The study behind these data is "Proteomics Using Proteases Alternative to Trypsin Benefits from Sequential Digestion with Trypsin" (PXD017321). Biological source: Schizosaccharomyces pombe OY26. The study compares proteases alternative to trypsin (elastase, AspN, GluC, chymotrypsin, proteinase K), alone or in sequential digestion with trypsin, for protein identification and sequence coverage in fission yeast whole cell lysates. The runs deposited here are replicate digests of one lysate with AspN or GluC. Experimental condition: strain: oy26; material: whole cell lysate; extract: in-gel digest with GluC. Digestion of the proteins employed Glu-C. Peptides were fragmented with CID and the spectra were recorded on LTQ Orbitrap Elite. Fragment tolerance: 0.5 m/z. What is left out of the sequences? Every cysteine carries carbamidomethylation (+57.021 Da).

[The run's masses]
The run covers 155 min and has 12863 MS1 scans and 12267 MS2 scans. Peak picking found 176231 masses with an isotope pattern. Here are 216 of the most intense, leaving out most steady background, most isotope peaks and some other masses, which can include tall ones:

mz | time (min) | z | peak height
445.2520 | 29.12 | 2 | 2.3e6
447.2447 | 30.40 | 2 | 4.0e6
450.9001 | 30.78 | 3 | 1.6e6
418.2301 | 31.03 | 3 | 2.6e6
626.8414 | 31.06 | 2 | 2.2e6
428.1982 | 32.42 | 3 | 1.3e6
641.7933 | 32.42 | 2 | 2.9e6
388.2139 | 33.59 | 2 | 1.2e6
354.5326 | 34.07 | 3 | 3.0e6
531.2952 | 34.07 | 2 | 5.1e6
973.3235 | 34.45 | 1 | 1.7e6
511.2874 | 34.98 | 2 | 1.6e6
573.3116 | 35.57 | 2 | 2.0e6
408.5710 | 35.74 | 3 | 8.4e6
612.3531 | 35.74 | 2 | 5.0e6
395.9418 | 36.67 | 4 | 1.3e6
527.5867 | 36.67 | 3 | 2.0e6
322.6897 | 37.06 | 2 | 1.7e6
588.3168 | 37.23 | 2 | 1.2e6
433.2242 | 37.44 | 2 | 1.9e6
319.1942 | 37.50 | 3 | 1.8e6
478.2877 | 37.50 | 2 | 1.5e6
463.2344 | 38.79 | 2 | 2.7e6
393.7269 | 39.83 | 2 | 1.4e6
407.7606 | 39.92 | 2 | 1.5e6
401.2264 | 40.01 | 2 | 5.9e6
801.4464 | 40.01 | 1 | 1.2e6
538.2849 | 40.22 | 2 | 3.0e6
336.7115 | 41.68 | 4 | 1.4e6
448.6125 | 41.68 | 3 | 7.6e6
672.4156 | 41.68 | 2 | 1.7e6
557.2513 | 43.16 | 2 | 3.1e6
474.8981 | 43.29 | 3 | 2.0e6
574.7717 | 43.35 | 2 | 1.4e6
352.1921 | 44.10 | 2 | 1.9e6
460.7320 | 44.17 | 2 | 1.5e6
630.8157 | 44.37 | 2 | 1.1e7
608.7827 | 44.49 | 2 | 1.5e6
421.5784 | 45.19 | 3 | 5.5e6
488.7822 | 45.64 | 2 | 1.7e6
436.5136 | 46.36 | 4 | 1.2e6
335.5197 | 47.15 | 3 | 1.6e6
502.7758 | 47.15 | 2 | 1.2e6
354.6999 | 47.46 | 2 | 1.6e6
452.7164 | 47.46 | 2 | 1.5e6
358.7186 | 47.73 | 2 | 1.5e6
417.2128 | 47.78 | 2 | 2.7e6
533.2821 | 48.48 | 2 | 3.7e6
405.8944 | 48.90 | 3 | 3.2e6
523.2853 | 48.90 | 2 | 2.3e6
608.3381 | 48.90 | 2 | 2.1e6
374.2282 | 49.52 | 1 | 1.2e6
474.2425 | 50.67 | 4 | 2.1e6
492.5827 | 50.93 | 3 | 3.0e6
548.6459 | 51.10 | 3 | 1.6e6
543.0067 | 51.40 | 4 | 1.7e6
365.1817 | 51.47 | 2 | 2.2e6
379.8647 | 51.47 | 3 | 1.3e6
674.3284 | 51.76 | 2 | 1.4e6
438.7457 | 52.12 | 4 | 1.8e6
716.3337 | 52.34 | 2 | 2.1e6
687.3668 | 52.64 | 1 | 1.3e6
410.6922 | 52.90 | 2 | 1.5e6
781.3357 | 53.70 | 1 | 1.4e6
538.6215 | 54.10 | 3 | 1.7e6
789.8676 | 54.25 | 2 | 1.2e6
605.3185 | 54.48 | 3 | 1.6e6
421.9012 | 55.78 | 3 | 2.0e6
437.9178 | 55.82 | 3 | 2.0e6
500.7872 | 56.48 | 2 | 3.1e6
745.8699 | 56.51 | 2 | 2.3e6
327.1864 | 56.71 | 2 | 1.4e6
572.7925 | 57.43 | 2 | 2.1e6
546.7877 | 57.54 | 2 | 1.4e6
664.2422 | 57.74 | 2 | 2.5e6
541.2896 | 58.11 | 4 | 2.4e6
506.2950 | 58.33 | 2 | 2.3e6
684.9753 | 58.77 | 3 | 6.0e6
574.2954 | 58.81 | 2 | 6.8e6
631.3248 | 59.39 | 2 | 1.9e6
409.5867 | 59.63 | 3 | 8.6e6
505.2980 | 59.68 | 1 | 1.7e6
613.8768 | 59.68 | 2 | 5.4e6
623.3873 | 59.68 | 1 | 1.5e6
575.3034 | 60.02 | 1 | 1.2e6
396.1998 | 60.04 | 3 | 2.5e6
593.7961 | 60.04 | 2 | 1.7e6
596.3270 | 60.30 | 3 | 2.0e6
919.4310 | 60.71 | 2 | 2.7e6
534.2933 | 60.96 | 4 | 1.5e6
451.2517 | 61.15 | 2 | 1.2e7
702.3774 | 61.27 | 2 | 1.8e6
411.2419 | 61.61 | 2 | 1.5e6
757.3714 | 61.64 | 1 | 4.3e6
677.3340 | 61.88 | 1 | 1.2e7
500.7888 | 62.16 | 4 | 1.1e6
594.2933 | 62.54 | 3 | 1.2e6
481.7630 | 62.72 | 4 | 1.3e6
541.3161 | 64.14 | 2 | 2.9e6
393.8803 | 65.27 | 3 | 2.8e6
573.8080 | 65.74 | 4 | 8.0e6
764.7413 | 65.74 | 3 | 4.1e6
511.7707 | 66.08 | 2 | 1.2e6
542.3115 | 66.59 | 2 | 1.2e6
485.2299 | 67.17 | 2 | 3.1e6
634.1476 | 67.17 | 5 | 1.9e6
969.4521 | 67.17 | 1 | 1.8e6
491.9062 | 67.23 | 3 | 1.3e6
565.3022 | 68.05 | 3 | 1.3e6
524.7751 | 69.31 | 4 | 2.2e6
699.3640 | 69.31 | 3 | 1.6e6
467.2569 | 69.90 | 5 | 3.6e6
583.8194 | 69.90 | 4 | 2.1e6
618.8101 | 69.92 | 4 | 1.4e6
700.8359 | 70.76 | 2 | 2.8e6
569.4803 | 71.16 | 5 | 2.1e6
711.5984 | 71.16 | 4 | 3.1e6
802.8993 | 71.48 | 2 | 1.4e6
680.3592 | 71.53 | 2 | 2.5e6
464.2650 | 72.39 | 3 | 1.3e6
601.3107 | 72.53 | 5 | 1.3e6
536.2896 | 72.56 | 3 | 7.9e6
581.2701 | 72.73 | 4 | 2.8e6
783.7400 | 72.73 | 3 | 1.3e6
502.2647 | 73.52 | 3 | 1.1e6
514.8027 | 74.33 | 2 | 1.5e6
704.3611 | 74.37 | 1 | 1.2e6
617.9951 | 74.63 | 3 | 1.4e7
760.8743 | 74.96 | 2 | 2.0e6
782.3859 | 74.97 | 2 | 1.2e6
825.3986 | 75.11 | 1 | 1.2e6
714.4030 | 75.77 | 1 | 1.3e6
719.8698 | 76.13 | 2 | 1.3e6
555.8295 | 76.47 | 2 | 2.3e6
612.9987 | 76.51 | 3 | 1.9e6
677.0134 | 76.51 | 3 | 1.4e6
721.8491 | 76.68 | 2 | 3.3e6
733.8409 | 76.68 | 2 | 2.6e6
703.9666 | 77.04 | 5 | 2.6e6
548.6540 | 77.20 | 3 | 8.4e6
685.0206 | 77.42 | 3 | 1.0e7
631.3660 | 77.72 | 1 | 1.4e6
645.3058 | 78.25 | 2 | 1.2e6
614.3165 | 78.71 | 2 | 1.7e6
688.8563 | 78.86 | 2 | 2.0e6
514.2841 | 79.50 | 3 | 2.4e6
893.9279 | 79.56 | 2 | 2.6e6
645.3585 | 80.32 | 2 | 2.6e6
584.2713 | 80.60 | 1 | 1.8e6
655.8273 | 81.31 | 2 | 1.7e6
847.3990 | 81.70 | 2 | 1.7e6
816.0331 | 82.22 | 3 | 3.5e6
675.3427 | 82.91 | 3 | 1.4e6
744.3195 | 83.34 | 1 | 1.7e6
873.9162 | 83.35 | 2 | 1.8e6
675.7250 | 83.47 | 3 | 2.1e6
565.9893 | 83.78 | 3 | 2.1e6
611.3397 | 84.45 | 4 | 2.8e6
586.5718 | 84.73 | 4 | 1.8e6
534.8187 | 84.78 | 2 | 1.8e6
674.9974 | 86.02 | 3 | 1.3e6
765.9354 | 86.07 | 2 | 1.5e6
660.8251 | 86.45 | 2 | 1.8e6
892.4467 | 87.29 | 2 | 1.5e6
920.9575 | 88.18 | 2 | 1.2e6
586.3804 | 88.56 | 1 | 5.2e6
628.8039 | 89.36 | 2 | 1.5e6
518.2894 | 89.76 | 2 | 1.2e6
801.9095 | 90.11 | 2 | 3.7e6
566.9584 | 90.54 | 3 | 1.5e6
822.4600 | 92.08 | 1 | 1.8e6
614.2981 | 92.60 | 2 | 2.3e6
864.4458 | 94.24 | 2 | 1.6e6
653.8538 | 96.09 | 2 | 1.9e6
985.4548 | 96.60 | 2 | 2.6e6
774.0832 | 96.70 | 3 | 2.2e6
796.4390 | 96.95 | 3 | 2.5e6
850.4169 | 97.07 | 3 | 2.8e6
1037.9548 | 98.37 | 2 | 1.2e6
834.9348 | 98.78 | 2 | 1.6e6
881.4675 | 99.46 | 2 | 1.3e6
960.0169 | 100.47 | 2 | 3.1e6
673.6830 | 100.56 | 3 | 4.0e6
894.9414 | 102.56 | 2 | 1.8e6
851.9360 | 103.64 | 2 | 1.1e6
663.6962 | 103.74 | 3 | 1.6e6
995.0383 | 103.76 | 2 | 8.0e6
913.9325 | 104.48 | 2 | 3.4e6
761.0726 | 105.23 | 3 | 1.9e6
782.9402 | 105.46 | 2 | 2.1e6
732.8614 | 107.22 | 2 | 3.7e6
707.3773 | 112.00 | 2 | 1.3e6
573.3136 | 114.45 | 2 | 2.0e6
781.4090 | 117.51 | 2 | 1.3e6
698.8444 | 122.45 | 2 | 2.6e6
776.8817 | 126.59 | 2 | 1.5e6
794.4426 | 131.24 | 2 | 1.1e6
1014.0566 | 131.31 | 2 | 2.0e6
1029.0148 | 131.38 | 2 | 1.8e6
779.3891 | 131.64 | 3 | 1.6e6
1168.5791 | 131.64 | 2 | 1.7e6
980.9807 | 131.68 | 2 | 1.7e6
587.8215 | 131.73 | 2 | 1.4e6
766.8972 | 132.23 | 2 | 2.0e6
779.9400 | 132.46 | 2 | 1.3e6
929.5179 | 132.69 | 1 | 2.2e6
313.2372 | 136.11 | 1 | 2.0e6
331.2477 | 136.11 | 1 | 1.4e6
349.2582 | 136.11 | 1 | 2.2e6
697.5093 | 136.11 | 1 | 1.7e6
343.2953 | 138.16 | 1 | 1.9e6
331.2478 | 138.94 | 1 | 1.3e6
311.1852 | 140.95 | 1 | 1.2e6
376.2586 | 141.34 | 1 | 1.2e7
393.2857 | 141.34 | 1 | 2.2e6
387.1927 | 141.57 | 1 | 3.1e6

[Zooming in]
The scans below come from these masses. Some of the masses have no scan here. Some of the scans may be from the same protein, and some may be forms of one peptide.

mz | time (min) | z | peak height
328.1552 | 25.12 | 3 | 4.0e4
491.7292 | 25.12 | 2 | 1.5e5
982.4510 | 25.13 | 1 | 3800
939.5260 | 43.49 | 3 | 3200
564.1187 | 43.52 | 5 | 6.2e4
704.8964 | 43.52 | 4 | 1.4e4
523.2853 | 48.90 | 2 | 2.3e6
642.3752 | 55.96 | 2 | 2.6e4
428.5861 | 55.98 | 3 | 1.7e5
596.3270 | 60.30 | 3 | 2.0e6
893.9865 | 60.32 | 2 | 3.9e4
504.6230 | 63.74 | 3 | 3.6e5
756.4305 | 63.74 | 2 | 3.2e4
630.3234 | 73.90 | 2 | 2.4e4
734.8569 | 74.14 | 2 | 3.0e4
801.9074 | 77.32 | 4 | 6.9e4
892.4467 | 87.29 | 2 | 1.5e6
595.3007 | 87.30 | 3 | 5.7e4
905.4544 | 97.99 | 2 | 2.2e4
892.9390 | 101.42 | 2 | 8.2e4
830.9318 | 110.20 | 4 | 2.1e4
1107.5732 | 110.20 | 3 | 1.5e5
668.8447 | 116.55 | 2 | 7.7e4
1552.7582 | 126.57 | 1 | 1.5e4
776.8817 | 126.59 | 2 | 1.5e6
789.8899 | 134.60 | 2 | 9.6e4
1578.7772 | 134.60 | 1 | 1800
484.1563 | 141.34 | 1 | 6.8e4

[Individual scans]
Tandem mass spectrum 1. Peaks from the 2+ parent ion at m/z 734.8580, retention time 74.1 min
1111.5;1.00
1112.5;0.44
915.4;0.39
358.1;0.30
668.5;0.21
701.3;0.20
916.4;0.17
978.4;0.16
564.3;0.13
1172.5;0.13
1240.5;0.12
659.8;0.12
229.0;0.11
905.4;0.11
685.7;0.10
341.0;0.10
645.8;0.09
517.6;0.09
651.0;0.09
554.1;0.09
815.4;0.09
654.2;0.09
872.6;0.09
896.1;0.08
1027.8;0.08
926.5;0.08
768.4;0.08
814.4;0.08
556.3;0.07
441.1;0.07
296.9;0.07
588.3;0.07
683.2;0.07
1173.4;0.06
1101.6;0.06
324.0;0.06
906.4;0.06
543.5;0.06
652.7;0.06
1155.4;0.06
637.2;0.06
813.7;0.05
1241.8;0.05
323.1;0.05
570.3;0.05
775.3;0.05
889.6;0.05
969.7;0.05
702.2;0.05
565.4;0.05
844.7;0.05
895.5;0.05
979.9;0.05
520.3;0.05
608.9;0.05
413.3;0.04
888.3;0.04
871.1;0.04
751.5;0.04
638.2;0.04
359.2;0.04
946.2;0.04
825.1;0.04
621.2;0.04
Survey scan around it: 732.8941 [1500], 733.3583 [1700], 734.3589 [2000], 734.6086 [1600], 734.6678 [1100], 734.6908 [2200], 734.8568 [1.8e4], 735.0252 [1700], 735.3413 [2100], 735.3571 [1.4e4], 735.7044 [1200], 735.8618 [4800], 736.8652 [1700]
Explained peaks:
* 1111.5 = y10+
* 1112.5 = y10+ 13C
* 915.4 = y8+
* 358.1 = b3+
* 668.5 = b12++
* 701.3 = y6+
* 916.4 = y8+ 13C
* 564.3 = y5+
* 1172.5 = b11+
* 1240.5 = y11+
* 229.0 = b2+
* 905.4 = b8+
* 341.0 = b3-NH3+
* 554.1 = b5+
* 768.4 = b7+
* 814.4 = y7+
* 556.3 = y10++
* 296.9 = y2+
* 683.2 = y6-H2O+
* 1173.4 = b11+ 13C
* 1101.6 = b10+
* 906.4 = b8+ 13C
* 1155.4 = b11-NH3+
* 637.2 = b6-H2O+
* 702.2 = y6+ 13C
* 565.4 = y5+ 13C
* 888.3 = b8-NH3+
* 359.2 = b3+ 13C
First choice: NNEPVTLHPVAYD (secure, 99%)

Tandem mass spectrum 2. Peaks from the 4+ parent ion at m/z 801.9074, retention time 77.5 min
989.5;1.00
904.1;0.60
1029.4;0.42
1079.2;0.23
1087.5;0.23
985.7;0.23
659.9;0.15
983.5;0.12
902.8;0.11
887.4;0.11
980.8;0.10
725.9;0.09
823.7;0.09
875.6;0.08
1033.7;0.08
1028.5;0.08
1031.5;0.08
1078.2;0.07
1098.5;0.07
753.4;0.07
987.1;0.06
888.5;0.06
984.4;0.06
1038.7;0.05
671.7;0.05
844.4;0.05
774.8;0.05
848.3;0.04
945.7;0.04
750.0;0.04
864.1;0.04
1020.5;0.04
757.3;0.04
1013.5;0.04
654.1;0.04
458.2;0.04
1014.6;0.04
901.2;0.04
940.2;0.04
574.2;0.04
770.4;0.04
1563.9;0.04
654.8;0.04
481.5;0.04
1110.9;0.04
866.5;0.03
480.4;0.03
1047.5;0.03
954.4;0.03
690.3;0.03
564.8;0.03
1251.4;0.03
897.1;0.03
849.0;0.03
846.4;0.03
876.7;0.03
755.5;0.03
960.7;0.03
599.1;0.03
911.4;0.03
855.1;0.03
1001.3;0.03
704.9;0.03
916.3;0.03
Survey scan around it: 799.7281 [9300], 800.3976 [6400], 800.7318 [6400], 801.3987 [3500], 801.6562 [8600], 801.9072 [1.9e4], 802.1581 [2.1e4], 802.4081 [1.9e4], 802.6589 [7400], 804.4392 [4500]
Explained peaks: no assignments
First choice: unassigned

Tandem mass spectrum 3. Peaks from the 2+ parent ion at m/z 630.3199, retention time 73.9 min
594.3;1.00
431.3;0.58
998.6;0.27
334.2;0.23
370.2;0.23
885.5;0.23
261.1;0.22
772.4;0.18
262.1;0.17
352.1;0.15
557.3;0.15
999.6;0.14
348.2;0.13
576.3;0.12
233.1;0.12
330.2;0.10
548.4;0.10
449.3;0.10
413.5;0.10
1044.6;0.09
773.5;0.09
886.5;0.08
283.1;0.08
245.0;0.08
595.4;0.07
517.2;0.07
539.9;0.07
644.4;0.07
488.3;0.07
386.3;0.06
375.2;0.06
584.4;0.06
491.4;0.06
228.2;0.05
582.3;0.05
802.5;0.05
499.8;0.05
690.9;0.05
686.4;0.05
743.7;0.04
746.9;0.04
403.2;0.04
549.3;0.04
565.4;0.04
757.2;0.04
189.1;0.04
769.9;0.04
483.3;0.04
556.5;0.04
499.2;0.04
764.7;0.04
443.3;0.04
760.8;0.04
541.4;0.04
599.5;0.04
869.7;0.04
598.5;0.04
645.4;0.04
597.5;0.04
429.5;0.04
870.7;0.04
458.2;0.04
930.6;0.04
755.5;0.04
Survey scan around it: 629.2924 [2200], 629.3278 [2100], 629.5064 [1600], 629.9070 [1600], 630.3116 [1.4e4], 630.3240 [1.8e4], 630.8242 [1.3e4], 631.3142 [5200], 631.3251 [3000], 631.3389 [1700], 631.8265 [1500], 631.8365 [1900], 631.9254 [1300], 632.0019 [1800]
Explained peaks:
* 998.6 = b8+
* 885.5 = b7+
* 772.4 = b6+
* 999.6 = b8+ 13C
* 330.2 = b3+
* 1044.6 = y8+
* 773.5 = b6+ 13C
* 886.5 = b7+ 13C
* 245.0 = y2-NH3+
* 644.4 = b5+
* 488.3 = y4+
* 375.2 = y3+
* 802.5 = y6+
* 458.2 = b4+
* 930.6 = y7+
* 755.5 = b6-NH3+
First choice: SQNKWQLLNE (secure, 99%)

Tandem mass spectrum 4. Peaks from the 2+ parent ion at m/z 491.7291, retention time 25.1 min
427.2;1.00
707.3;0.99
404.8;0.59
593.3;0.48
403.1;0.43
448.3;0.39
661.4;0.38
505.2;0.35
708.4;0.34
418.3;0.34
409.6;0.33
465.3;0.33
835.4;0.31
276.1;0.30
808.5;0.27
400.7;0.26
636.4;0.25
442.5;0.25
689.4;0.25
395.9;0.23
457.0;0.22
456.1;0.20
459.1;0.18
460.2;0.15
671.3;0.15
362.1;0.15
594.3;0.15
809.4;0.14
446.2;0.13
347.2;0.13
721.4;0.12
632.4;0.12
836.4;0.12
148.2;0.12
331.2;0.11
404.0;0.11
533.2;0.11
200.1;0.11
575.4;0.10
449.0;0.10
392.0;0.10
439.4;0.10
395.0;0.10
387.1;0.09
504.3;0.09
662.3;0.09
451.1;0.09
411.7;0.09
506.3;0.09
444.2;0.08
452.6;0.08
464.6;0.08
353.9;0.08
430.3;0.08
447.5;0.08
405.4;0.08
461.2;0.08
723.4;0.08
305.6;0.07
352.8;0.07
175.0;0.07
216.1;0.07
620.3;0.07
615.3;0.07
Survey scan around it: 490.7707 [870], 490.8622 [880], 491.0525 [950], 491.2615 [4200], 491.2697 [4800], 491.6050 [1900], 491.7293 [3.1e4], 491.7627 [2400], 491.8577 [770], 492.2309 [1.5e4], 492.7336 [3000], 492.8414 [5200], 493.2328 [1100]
Explained peaks:
* 707.3 = b7+
* 404.8 = y7++
* 593.3 = y5+
* 448.3 = y8++
* 505.2 = b5+
* 708.4 = b7+ 13C
* 418.3 = b8++
* 835.4 = b8+
* 276.1 = y2+
* 808.5 = y7+
* 636.4 = b6+
* 689.4 = b7-H2O+
* 594.3 = y5+ 13C
* 809.4 = y7+ 13C
* 347.2 = y3+
* 721.4 = y6+
* 836.4 = b8+ 13C
* 148.2 = y1+
* 506.3 = b5+ 13C
* 175.0 = b2+
First choice: SSSKDMAKE (secure, 99%)

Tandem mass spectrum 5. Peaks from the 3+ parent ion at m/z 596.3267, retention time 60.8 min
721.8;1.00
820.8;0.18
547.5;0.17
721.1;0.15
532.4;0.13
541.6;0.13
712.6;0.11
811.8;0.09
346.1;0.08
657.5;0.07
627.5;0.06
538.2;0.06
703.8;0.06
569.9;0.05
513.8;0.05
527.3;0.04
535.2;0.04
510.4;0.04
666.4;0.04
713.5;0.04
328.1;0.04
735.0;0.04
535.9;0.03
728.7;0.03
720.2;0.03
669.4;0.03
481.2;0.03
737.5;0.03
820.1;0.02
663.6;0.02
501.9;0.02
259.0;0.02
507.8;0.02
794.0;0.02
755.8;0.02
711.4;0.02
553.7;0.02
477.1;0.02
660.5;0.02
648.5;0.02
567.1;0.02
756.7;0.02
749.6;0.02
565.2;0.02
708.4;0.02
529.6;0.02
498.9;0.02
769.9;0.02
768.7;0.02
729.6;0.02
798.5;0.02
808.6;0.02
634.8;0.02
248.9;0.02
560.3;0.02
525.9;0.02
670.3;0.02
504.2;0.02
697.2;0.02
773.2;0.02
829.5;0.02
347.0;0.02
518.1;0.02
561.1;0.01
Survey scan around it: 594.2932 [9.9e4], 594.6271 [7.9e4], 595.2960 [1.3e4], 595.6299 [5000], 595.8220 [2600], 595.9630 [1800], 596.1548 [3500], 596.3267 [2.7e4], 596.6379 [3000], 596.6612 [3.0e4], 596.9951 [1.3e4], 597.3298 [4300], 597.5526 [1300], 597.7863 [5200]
Explained peaks:
* 721.8 = b13++
* 820.8 = b15++ or y15-H2O++
* 547.5 = b15+++ or y15-H2O+++
* 712.6 = b13-H2O++
* 811.8 = b15-H2O++ or b15-NH3++
* 346.1 = y3+
* 657.5 = b12++
* 510.4 = y9++
* 328.1 = y3-H2O+
* 669.4 = b6+
* 737.5 = y13++
* 794.0 = y14++
First choice: (+42.01)-SALNKIVKRSSSQPTE (secure, 99%)

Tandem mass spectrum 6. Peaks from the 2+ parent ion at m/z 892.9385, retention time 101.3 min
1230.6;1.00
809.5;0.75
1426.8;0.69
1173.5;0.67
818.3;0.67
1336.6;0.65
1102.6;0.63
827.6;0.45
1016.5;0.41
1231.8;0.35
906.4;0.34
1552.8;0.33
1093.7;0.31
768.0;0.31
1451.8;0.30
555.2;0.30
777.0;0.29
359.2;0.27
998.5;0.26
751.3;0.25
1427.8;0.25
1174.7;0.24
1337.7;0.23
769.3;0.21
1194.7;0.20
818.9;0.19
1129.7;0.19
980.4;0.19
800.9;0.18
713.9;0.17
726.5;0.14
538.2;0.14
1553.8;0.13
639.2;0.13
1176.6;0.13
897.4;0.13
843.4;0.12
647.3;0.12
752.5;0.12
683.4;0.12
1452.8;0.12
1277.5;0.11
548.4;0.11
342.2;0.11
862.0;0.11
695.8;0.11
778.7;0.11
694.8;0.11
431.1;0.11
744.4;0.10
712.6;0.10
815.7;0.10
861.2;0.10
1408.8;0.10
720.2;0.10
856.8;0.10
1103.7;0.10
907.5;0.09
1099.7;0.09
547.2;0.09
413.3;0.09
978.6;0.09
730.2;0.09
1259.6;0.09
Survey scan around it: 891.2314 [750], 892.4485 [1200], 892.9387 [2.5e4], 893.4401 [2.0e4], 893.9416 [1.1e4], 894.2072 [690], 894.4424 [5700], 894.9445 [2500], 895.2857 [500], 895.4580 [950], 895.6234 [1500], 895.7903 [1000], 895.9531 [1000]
Explained peaks:
* 1230.6 = y11+
* 1426.8 = y13+
* 1173.5 = b11+
* 1336.6 = b12+
* 1102.6 = b10+
* 827.6 = b15++
* 1016.5 = y9+
* 1231.8 = y11+ 13C
* 906.4 = b8+
* 1552.8 = b14+
* 1451.8 = b13+
* 555.2 = b5+
* 777.0 = b14++
* 359.2 = b3+
* 998.5 = y9-H2O+
* 751.3 = b7-H2O+
* 1427.8 = y13+ 13C
* 1174.7 = b11+ 13C
* 1337.7 = b12+ 13C
* 769.3 = b7+
* 1129.7 = y10+
* 713.9 = y13++
* 726.5 = b13++
* 538.2 = b5-NH3+
* 1553.8 = b14+ 13C
* 639.2 = b6-NH3+
* 683.4 = y6+
* 1452.8 = b13+ 13C
* 342.2 = b3-NH3+
* 431.1 = y4-H2O+
* 1408.8 = y13-H2O+
* 1103.7 = b10+ 13C
* 907.5 = b8+ 13C
First choice: NN(+0.98)EPVTLHPVAYDTTI (favoured, 70%); N(+0.98)NEPVTLHPVAYDTTI (outside chance, 25%)
Too few site-determining ions to place the modification firmly.

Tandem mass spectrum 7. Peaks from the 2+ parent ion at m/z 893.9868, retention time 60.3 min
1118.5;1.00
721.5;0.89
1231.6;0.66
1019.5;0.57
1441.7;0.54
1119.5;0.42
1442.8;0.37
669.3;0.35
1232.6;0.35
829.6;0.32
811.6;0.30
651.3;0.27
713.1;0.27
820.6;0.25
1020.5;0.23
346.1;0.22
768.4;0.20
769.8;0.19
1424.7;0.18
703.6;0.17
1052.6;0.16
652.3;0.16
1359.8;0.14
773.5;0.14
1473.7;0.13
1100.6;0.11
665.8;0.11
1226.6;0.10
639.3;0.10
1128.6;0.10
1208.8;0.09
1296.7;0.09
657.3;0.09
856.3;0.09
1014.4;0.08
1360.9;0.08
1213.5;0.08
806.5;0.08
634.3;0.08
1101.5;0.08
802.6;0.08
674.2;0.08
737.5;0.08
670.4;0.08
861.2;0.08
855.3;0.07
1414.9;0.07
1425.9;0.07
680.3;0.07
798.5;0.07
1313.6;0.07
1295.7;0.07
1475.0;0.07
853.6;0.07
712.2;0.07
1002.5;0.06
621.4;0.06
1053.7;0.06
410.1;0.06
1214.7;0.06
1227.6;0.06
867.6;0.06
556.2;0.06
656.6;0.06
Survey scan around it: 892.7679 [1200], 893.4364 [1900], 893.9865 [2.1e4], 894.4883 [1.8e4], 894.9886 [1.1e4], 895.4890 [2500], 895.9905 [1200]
Same neutral mass as scan 5, at another charge. The peaks in common include scan 5's b6+, b12++, b13++, y3+ and y13++.
Explained peaks:
* 1118.5 = y10+
* 721.5 = b13++
* 1231.6 = y11+
* 1019.5 = y9+
* 1441.7 = b13+
* 1119.5 = y10+ 13C
* 1442.8 = b13+ 13C
* 669.3 = b6+
* 1232.6 = y11+ 13C
* 829.6 = y15++
* 651.3 = b6-H2O+
* 820.6 = b15++ or y15-H2O++
* 1020.5 = y9+ 13C
* 346.1 = y3+
* 768.4 = b7+
* 1424.7 = b13-NH3+
* 1052.6 = b9+
* 1359.8 = y12+
* 1473.7 = y13+
* 1100.6 = y10-H2O+
* 1226.6 = b11+
* 1296.7 = b12-NH3+
* 657.3 = b12++
* 1360.9 = y12+ 13C
* 1213.5 = y11-H2O+
* 737.5 = y13++
* 670.4 = b6+ 13C
* 1425.9 = b13-NH3+ 13C
* 680.3 = y12++
* 1313.6 = b12+
* 1295.7 = b12-H2O+
* 1002.5 = y9-NH3+
* 1053.7 = b9+ 13C
* 410.1 = b4-H2O+
* 1214.7 = y11-H2O+ 13C
* 1227.6 = b11+ 13C
* 556.2 = b5+
First choice: (+42.01)-SALNKIVKRSSSQPTE (secure, 99%)

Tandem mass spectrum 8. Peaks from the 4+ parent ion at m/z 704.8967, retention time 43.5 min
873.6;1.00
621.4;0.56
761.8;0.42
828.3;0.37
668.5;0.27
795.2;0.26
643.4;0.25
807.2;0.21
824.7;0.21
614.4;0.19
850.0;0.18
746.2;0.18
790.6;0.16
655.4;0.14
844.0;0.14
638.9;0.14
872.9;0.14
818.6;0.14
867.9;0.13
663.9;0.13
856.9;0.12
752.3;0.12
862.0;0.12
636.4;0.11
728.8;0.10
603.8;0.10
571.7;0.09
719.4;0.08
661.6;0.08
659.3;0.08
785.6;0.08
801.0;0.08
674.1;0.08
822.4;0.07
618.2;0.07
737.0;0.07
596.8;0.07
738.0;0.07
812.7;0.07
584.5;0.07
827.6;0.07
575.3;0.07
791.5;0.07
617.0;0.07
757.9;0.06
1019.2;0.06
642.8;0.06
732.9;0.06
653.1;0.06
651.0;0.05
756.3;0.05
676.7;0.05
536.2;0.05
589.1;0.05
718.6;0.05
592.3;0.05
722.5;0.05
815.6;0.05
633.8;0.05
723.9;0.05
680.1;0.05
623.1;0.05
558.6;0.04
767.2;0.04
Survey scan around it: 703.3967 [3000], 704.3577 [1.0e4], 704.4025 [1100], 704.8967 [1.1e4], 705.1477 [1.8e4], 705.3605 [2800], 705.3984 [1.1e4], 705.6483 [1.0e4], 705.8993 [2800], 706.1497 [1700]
Explained peaks:
* 873.6 = y24+++
* 828.3 = b23+++
* 790.6 = y7+
* 818.6 = y15++
* 856.9 = b24+++ or b16-H2O++
* 719.4 = y6+
* 791.5 = y7+ 13C
First choice: AKAQGKTVQLRRQPAPPAKAHFVSTE (probable, 90%)

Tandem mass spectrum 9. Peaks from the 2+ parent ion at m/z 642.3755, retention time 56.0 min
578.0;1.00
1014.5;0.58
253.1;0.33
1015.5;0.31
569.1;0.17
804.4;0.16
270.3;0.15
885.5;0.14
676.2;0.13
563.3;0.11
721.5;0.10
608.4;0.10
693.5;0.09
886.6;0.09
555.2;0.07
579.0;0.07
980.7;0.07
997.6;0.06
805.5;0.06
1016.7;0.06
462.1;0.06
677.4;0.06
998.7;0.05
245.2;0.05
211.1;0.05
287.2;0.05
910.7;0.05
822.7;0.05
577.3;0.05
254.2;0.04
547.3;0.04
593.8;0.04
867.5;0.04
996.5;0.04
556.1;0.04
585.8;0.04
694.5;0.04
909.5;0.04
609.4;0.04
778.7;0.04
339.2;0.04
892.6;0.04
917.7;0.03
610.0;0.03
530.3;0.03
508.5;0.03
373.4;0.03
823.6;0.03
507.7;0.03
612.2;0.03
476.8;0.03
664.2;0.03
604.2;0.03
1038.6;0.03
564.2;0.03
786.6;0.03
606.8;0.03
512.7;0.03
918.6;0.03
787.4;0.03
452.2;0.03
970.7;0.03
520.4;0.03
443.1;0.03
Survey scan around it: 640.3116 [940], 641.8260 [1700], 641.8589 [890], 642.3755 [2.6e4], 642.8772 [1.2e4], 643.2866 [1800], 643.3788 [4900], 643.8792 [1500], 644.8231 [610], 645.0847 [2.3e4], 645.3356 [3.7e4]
Explained peaks:
* 1014.5 = y9+
* 253.1 = b2-NH3+
* 1015.5 = y9+ 13C
* 569.1 = b10++
* 804.4 = y7+
* 270.3 = b2+
* 676.2 = y6+
* 563.3 = y5+
* 721.5 = b6+
* 608.4 = b5+
* 693.5 = a6+
* 980.7 = b9+
* 997.6 = y9-NH3+
* 677.4 = y6+ 13C
* 287.2 = y2-NH3+
* 996.5 = y9-H2O+
* 909.5 = b8+
* 609.4 = b5+ 13C
* 892.6 = b8-NH3+
* 564.2 = y5+ 13C
First choice: LRPLQITSARE (secure, 99%)

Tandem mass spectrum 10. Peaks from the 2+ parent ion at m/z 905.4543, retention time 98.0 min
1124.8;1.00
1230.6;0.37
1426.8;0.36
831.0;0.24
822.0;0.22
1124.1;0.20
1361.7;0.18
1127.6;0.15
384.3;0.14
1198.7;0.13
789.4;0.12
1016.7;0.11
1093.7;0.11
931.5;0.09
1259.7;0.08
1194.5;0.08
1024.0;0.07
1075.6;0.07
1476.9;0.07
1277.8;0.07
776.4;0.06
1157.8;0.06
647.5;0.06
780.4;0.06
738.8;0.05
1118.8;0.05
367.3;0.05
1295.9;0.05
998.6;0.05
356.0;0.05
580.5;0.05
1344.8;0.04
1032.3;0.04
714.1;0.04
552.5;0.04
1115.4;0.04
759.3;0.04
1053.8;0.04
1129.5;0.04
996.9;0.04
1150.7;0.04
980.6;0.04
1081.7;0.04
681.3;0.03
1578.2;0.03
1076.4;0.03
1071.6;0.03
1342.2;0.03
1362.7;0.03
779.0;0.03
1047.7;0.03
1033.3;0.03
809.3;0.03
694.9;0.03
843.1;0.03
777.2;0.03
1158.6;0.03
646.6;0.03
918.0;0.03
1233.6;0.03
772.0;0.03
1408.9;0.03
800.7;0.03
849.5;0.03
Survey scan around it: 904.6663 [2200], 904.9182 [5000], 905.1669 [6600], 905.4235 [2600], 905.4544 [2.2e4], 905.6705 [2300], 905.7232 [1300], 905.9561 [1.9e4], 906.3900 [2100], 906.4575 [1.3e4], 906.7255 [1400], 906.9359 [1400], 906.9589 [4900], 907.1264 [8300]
Explained peaks:
* 1230.6 = y11+
* 1426.8 = y13+
* 831.0 = b15-H2O++
* 1361.7 = b12+
* 1127.6 = b10+
* 384.3 = b3+
* 1198.7 = b11+
* 789.4 = b14++
* 1016.7 = y9+
* 931.5 = b8+
* 1476.9 = b13+
* 776.4 = b7-H2O+
* 998.6 = y9-H2O+
* 580.5 = b5+
* 714.1 = y13++
* 681.3 = b6+
* 1362.7 = b12+ 13C
* 1408.9 = y13-H2O+
First choice: (+26.02)-NNEPVTLHPVAYDTTI (favoured, 80%); something else (outside chance, 20%)

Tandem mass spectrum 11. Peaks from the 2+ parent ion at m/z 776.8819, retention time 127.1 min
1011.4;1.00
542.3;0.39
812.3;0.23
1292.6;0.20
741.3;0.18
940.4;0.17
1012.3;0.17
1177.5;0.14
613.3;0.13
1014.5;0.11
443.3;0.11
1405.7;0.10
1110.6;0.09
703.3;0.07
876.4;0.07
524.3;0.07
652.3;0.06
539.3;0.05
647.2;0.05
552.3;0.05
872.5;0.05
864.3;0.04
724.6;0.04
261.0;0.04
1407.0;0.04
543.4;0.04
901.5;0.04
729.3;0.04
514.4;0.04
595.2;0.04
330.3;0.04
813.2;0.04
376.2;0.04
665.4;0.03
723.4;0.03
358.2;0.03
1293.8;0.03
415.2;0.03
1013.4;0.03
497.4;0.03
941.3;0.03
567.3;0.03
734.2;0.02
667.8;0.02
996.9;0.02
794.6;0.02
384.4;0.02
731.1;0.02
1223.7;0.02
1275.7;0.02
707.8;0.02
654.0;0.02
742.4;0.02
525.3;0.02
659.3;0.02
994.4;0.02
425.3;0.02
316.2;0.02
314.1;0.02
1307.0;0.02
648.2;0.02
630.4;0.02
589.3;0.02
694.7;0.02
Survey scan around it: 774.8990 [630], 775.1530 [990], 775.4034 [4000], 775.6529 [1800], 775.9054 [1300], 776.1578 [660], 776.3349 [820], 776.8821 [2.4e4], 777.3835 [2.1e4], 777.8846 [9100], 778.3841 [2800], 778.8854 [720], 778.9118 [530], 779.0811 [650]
Explained peaks:
* 1011.4 = y8+
* 542.3 = b5+
* 812.3 = y6+
* 1292.6 = b11+
* 741.3 = b7+
* 940.4 = y7+
* 1012.3 = y8+ 13C
* 1177.5 = b10+
* 613.3 = b6+
* 1014.5 = b9+
* 443.3 = b4+
* 1405.7 = b12+
* 1110.6 = y9+
* 524.3 = b5-H2O+
* 652.3 = y5+
* 539.3 = y4+
* 261.0 = y2+
* 543.4 = b5+ 13C
* 901.5 = b8+
* 514.4 = a5+
* 595.2 = b6-H2O+
* 813.2 = y6+ 13C
* 376.2 = y3+
* 723.4 = b7-H2O+
* 1293.8 = b11+ 13C
* 415.2 = a4+
* 941.3 = y7+ 13C
* 1223.7 = y10+
* 742.4 = b7+ 13C
* 525.3 = b5-H2O+ 13C
First choice: TDLLVAQCLYDLE (secure, 99%)

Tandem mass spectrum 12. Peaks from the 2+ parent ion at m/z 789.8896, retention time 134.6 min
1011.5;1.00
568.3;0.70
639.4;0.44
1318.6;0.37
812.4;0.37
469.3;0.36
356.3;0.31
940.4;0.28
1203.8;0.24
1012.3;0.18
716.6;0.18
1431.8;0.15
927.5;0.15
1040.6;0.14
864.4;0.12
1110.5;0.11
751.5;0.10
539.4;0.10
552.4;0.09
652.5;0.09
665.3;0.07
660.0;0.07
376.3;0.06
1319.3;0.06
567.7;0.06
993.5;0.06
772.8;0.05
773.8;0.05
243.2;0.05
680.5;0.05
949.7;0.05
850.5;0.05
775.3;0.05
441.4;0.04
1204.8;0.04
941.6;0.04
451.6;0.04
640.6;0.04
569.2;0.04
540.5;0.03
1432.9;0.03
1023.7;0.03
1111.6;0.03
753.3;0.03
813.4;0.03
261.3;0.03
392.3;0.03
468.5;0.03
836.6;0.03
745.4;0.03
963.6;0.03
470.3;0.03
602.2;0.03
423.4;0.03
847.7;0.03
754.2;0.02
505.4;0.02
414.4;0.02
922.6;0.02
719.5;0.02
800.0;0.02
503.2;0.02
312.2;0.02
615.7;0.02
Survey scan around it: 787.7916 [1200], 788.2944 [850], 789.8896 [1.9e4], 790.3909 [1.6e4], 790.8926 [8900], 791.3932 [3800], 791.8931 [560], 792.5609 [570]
Against scan 11, this peptide measures about 26.02 Da heavier. Recurring here: that scan's y2+, y3+, y4+, y5+, y6+, y7+, y8+ and y9+. Shifted by that mass: that scan's b4+ to 469.3, b5+ to 568.3, b6+ to 639.4, b8+ to 927.5, b9+ to 1040.6.
Explained peaks:
* 1011.5 = y8+
* 568.3 = b5+
* 639.4 = b6+
* 1318.6 = b11+
* 812.4 = y6+
* 469.3 = b4+
* 356.3 = b3+
* 940.4 = y7+
* 1203.8 = b10+
* 1012.3 = y8+ 13C
* 1431.8 = b12+
* 927.5 = b8+
* 1040.6 = b9+
* 1110.5 = y9+
* 539.4 = y4+
* 652.5 = y5+
* 376.3 = y3+
* 993.5 = y8-H2O+
* 441.4 = a4+
* 1204.8 = b10+ 13C
* 941.6 = y7+ 13C
* 640.6 = b6+ 13C
* 569.2 = b5+ 13C
* 1432.9 = b12+ 13C
* 1111.6 = y9+ 13C
* 813.4 = y6+ 13C
* 261.3 = y2+
* 470.3 = b4+ 13C
First choice: (+26.02)-TDLLVAQCLYDLE (probable, 90%)

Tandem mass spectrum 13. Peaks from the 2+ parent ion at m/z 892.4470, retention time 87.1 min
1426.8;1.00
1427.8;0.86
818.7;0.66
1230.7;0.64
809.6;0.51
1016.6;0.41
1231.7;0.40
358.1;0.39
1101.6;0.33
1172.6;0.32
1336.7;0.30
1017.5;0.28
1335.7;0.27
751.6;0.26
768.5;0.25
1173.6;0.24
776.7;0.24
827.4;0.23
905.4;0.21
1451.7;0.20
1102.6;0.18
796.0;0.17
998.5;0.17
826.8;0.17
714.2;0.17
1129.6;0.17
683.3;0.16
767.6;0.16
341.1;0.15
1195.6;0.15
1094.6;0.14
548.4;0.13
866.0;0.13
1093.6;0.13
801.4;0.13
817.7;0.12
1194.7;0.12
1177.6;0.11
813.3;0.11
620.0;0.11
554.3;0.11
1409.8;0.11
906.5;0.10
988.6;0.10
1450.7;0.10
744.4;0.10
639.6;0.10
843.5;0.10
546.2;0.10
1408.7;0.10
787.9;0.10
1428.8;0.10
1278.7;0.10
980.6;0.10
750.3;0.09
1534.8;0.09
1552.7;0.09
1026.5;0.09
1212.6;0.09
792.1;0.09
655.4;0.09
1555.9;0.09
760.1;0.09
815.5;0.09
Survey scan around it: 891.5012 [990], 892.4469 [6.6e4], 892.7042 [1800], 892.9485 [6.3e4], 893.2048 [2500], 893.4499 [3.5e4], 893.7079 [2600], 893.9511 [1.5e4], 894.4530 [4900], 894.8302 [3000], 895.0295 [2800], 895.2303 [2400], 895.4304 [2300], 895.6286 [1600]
Against scan 1, the neutral mass is about 315.18 Da heavier. Recurring here: scan 1's b3+, b5+, b7+, b8+, b10+ and b11+. Shifted by that mass, divided by the ion's charge: scan 1's y6+ to 1016.6 (y9+ here), y7+ to 1129.6 (y10+ here), y8+ to 1230.7 (y11+ here), y10+ to 1426.8 (y13+ here), y10++ to 714.2 (y13++ here).
Explained peaks:
* 1426.8 = y13+
* 1427.8 = y13+ 13C
* 1230.7 = y11+
* 1016.6 = y9+
* 1231.7 = y11+ 13C
* 358.1 = b3+
* 1101.6 = b10+
* 1172.6 = b11+
* 1017.5 = y9+ 13C
* 1335.7 = b12+
* 768.5 = b7+
* 1173.6 = b11+ 13C
* 905.4 = b8+
* 1102.6 = b10+ 13C
* 998.5 = y9-H2O+
* 714.2 = y13++
* 1129.6 = y10+
* 683.3 = y6+
* 341.1 = b3-NH3+
* 554.3 = b5+
* 906.5 = b8+ 13C
* 1450.7 = b13+
* 750.3 = b7-H2O+
* 1534.8 = b14-NH3+
* 655.4 = b6+
* 1555.9 = y14+
First choice: NNEPVTLHPVAYDTTI (secure, 99%)

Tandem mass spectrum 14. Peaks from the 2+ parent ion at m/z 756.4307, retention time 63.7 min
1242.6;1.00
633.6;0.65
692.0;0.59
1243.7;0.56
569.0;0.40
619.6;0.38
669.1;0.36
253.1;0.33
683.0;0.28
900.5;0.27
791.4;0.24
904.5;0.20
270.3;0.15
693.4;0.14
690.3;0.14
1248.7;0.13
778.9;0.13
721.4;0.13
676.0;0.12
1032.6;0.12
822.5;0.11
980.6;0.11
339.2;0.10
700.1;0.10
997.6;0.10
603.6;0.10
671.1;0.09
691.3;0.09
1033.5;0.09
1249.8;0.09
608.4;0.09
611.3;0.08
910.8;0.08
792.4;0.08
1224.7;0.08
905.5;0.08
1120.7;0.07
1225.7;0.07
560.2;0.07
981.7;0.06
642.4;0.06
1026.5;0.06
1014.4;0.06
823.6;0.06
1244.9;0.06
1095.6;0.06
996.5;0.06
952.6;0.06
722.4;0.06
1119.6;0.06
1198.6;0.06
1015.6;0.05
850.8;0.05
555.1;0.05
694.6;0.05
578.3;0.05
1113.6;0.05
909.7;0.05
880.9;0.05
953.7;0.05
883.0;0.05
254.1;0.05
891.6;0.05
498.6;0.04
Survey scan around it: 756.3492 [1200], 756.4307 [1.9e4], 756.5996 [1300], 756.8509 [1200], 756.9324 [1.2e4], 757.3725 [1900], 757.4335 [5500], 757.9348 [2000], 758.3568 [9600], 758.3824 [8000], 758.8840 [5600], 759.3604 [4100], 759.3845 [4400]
Compared with scan 9, the neutral mass is about 228.11 Da heavier. Shared peaks include scan 9's b2+, b5+, b6+, b8+, b9+ and b10++. Shifted by that mass: that scan's y5+ to 791.4 (y7+ here), y6+ to 904.5 (y8+ here), y7+ to 1032.6 (y9+ here), y9+ to 1242.6 (y11+ here).
Explained peaks:
* 1242.6 = y11+
* 633.6 = b11++
* 1243.7 = y11+ 13C
* 569.0 = b10++
* 253.1 = b2-NH3+
* 683.0 = b12++
* 791.4 = y7+
* 904.5 = y8+
* 270.3 = b2+
* 690.3 = y6+
* 1248.7 = b11-NH3+
* 721.4 = b6+
* 1032.6 = y9+
* 822.5 = b7+
* 980.6 = b9+
* 339.2 = a3+
* 700.1 = y12++
* 1033.5 = y9+ 13C
* 1249.8 = b11-NH3+ 13C
* 608.4 = b5+
* 792.4 = y7+ 13C
* 1224.7 = y11-H2O+
* 905.5 = y8+ 13C
* 981.7 = b9+ 13C
* 823.6 = b7+ 13C
* 952.6 = a9+
* 722.4 = b6+ 13C
* 1119.6 = b10-NH3+
* 909.7 = b8+
* 891.6 = b8-H2O+
First choice: LRPLQITSAREVE (secure, 99%)

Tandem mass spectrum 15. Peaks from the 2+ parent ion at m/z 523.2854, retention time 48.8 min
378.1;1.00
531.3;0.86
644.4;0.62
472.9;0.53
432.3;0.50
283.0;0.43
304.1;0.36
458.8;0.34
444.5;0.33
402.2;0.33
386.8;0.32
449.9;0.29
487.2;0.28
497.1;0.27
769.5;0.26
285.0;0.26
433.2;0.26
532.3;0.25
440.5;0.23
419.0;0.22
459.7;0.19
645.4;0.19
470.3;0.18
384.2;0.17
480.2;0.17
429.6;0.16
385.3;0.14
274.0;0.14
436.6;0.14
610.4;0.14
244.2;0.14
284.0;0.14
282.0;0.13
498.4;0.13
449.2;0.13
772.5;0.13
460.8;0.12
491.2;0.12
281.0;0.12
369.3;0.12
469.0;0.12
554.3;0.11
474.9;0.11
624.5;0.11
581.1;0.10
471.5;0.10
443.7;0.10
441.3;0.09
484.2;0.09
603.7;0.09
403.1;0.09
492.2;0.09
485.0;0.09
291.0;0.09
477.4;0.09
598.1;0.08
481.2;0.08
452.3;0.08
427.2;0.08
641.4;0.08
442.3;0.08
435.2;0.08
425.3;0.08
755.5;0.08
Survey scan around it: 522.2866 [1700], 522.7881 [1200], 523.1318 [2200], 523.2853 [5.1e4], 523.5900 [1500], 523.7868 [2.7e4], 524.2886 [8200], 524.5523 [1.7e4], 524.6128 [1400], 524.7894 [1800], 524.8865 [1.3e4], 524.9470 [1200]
Explained peaks: no assignments
First choice: none found

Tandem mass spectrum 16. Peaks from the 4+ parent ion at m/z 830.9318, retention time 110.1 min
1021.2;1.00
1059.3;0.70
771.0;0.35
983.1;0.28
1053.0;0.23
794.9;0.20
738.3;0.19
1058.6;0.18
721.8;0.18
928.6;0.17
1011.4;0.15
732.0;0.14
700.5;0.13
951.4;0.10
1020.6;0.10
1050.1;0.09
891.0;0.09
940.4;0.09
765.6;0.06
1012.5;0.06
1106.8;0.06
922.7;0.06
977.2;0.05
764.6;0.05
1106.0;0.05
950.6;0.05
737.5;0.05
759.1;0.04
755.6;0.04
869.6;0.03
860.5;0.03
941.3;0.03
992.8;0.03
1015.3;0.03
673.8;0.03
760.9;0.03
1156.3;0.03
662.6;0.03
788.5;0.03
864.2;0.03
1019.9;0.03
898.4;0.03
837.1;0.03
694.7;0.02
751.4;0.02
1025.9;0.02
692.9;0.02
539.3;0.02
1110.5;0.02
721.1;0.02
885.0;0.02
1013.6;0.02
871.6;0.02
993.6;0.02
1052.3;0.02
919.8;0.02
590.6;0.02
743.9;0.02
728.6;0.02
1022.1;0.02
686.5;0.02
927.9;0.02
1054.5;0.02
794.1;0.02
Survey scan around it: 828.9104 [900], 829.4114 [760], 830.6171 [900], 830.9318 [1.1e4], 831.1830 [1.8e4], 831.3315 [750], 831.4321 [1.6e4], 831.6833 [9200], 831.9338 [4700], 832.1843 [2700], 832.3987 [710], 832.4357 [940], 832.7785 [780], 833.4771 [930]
Relative to scan 11, this peptide measures about 1767.95 Da heavier. Shared peaks include scan 11's y7+, y8+ and y9+.
Explained peaks:
* 1021.2 = b27+++
* 771.0 = b21+++
* 1058.6 = b28+++ or y28-H2O+++
* 721.8 = b13++
* 928.6 = b25+++
* 1011.4 = y8+
* 940.4 = y7+
* 1012.5 = y8+ 13C
* 941.3 = y7+ 13C
* 1110.5 = y9+
First choice: (+42.01)-SALNKIVKRSSSQPTETDLLVAQCLYDLE (probable, 90%)

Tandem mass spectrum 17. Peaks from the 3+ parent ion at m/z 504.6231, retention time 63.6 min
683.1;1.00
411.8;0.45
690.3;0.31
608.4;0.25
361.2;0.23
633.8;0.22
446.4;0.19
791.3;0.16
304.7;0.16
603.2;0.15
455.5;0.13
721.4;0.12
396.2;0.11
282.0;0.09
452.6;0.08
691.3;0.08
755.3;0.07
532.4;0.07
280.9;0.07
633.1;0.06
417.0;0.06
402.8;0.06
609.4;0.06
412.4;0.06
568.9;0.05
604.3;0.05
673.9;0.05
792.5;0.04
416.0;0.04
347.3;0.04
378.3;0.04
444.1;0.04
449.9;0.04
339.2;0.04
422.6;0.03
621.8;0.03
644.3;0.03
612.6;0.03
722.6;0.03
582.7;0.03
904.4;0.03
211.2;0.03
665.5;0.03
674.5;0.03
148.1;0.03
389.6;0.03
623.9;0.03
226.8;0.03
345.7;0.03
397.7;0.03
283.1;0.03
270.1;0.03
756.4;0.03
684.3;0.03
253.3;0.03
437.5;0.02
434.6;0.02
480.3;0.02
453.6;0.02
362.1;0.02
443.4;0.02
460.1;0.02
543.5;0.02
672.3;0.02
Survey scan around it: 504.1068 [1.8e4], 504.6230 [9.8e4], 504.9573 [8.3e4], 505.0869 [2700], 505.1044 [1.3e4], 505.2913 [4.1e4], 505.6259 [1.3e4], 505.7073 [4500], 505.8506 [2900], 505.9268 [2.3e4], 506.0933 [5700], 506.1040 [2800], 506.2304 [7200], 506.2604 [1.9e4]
The same neutral mass as scan 14, in a different charge state and at about the same time. The peaks in common include scan 14's b5+, b6+, b10++, b11++, b12++, y6+, y7+ and y8+.
Explained peaks:
* 683.1 = b12++
* 411.8 = b7++
* 690.3 = y6+
* 608.4 = b5+
* 361.2 = b6++
* 633.8 = b11++
* 446.4 = b8-H2O++
* 791.3 = y7+
* 304.7 = b5++
* 603.2 = y5+
* 455.5 = b8++
* 721.4 = b6+
* 396.2 = y7++
* 691.3 = y6+ 13C
* 532.4 = y4+
* 609.4 = b5+ 13C
* 568.9 = b10++
* 604.3 = y5+ 13C
* 339.2 = a3+
* 621.8 = y11++
* 722.6 = b6+ 13C
* 904.4 = y8+
* 148.1 = y1+
* 345.7 = y6++
* 270.1 = b2+
* 480.3 = b4+
* 672.3 = y6-H2O+
First choice: LRPLQITSAREVE (secure, 99%)

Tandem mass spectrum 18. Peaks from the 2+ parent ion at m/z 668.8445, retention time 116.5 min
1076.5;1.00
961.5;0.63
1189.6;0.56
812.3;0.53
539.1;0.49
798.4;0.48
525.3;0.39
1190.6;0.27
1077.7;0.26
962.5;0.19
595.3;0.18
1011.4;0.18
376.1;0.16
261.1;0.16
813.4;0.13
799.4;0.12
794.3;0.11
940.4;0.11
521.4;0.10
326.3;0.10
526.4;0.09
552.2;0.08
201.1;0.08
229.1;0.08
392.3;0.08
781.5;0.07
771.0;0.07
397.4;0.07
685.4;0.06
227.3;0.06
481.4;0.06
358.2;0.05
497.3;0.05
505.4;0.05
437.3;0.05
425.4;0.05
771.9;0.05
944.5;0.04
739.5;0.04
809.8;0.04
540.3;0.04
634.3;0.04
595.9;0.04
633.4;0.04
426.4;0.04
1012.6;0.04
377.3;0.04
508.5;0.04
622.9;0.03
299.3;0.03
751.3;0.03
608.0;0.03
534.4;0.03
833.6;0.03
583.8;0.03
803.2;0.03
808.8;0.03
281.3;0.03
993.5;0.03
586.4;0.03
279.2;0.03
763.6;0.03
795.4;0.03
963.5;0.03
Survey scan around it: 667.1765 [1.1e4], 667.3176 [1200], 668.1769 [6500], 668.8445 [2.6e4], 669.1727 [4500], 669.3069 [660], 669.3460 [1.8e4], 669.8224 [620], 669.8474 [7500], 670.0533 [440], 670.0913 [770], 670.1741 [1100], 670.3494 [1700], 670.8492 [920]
Relative to scan 11, this peptide measures about 216.07 Da lighter. Shared peaks include scan 11's y2+, y3+, y4+, y6+, y7+ and y8+. Shifted by that mass: scan 11's b4+ to 227.3 (b2+ here), b5+ to 326.3 (b3+ here), b6+ to 397.4 (b4+ here), b7+ to 525.3 (b5+ here), b8+ to 685.4 (b6+ here).
Explained peaks:
* 1076.5 = b9+
* 961.5 = b8+
* 1189.6 = b10+
* 812.3 = y6+
* 539.1 = y4+
* 798.4 = b7+
* 525.3 = b5+
* 1190.6 = b10+ 13C
* 1077.7 = b9+ 13C
* 962.5 = b8+ 13C
* 1011.4 = y8+
* 376.1 = y3+
* 261.1 = y2+
* 813.4 = y6+ 13C
* 799.4 = b7+ 13C
* 794.3 = y6-H2O+
* 940.4 = y7+
* 326.3 = b3+
* 526.4 = b5+ 13C
* 781.5 = b7-NH3+
* 397.4 = b4+
* 685.4 = b6+
* 227.3 = b2+
* 358.2 = y3-H2O+
* 497.3 = a5+
* 944.5 = b8-NH3+
* 540.3 = y4+ 13C
* 634.3 = y5-H2O+
* 377.3 = y3+ 13C
* 795.4 = y6-H2O+ 13C
First choice: LLVAQCLYDLE (secure, 99%)

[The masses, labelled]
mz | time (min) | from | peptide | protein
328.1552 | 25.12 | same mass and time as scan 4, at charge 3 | SSSKDMAKE | rps7
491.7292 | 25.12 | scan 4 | SSSKDMAKE | rps7
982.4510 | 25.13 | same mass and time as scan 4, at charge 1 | SSSKDMAKE | rps7
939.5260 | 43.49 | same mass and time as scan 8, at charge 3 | AKAQGKTVQLRRQPAPPAKAHFVSTE | rpl2101
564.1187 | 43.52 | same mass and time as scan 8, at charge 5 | AKAQGKTVQLRRQPAPPAKAHFVSTE | rpl2101
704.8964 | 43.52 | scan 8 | AKAQGKTVQLRRQPAPPAKAHFVSTE | rpl2101
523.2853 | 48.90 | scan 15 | unknown | -
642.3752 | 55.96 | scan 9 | LRPLQITSARE | rps7
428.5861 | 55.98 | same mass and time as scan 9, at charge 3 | LRPLQITSARE | rps7
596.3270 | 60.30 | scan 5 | (+42.01)-SALNKIVKRSSSQPTE | rps7
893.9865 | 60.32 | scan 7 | (+42.01)-SALNKIVKRSSSQPTE | rps7
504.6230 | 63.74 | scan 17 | LRPLQITSAREVE | rps7
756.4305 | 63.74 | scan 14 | LRPLQITSAREVE | rps7
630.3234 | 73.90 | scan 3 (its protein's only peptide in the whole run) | SQNKWQLLNE | sec13 (rests on one peptide)
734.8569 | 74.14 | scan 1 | NNEPVTLHPVAYD | rpl2101 (or a close relative)
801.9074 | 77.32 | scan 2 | unknown | -
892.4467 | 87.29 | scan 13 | NNEPVTLHPVAYDTTI | rpl2101 (or a close relative)
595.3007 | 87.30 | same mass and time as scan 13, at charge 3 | NNEPVTLHPVAYDTTI | rpl2101 (or a close relative)
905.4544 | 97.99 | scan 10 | (+26.02)-NNEPVTLHPVAYDTTI (uncertain) | rpl2101 (or a close relative), if the peptide is right
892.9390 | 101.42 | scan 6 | NN(+0.98)EPVTLHPVAYDTTI (site uncertain) | rpl2101 (or a close relative)
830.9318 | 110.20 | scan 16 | (+42.01)-SALNKIVKRSSSQPTETDLLVAQCLYDLE | rps7
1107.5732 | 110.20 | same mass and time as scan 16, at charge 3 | (+42.01)-SALNKIVKRSSSQPTETDLLVAQCLYDLE | rps7
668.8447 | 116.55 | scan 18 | LLVAQCLYDLE | rps7
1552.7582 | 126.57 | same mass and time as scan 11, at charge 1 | TDLLVAQCLYDLE | rps7
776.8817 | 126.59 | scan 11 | TDLLVAQCLYDLE | rps7
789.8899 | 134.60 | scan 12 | (+26.02)-TDLLVAQCLYDLE | rps7
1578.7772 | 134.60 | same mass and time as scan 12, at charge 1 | (+26.02)-TDLLVAQCLYDLE | rps7
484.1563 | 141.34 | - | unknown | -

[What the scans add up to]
- Scans 1, 6, 8 and 13: 3 peptides of Large ribosomal subunit protein eL21A (rpl2101, Q9UUC1). These scans cover residues 119-160 of its 160 residues. 2 of the peptides could also come from a close relative. Scan 10 may belong here too.
- Scans 4, 5, 7, 9, 11, 12, 14, 16, 17 and 18: 7 peptides of Small ribosomal subunit protein eS7 (rps7, Q10101). These scans cover residues 2-52 of its 195 residues.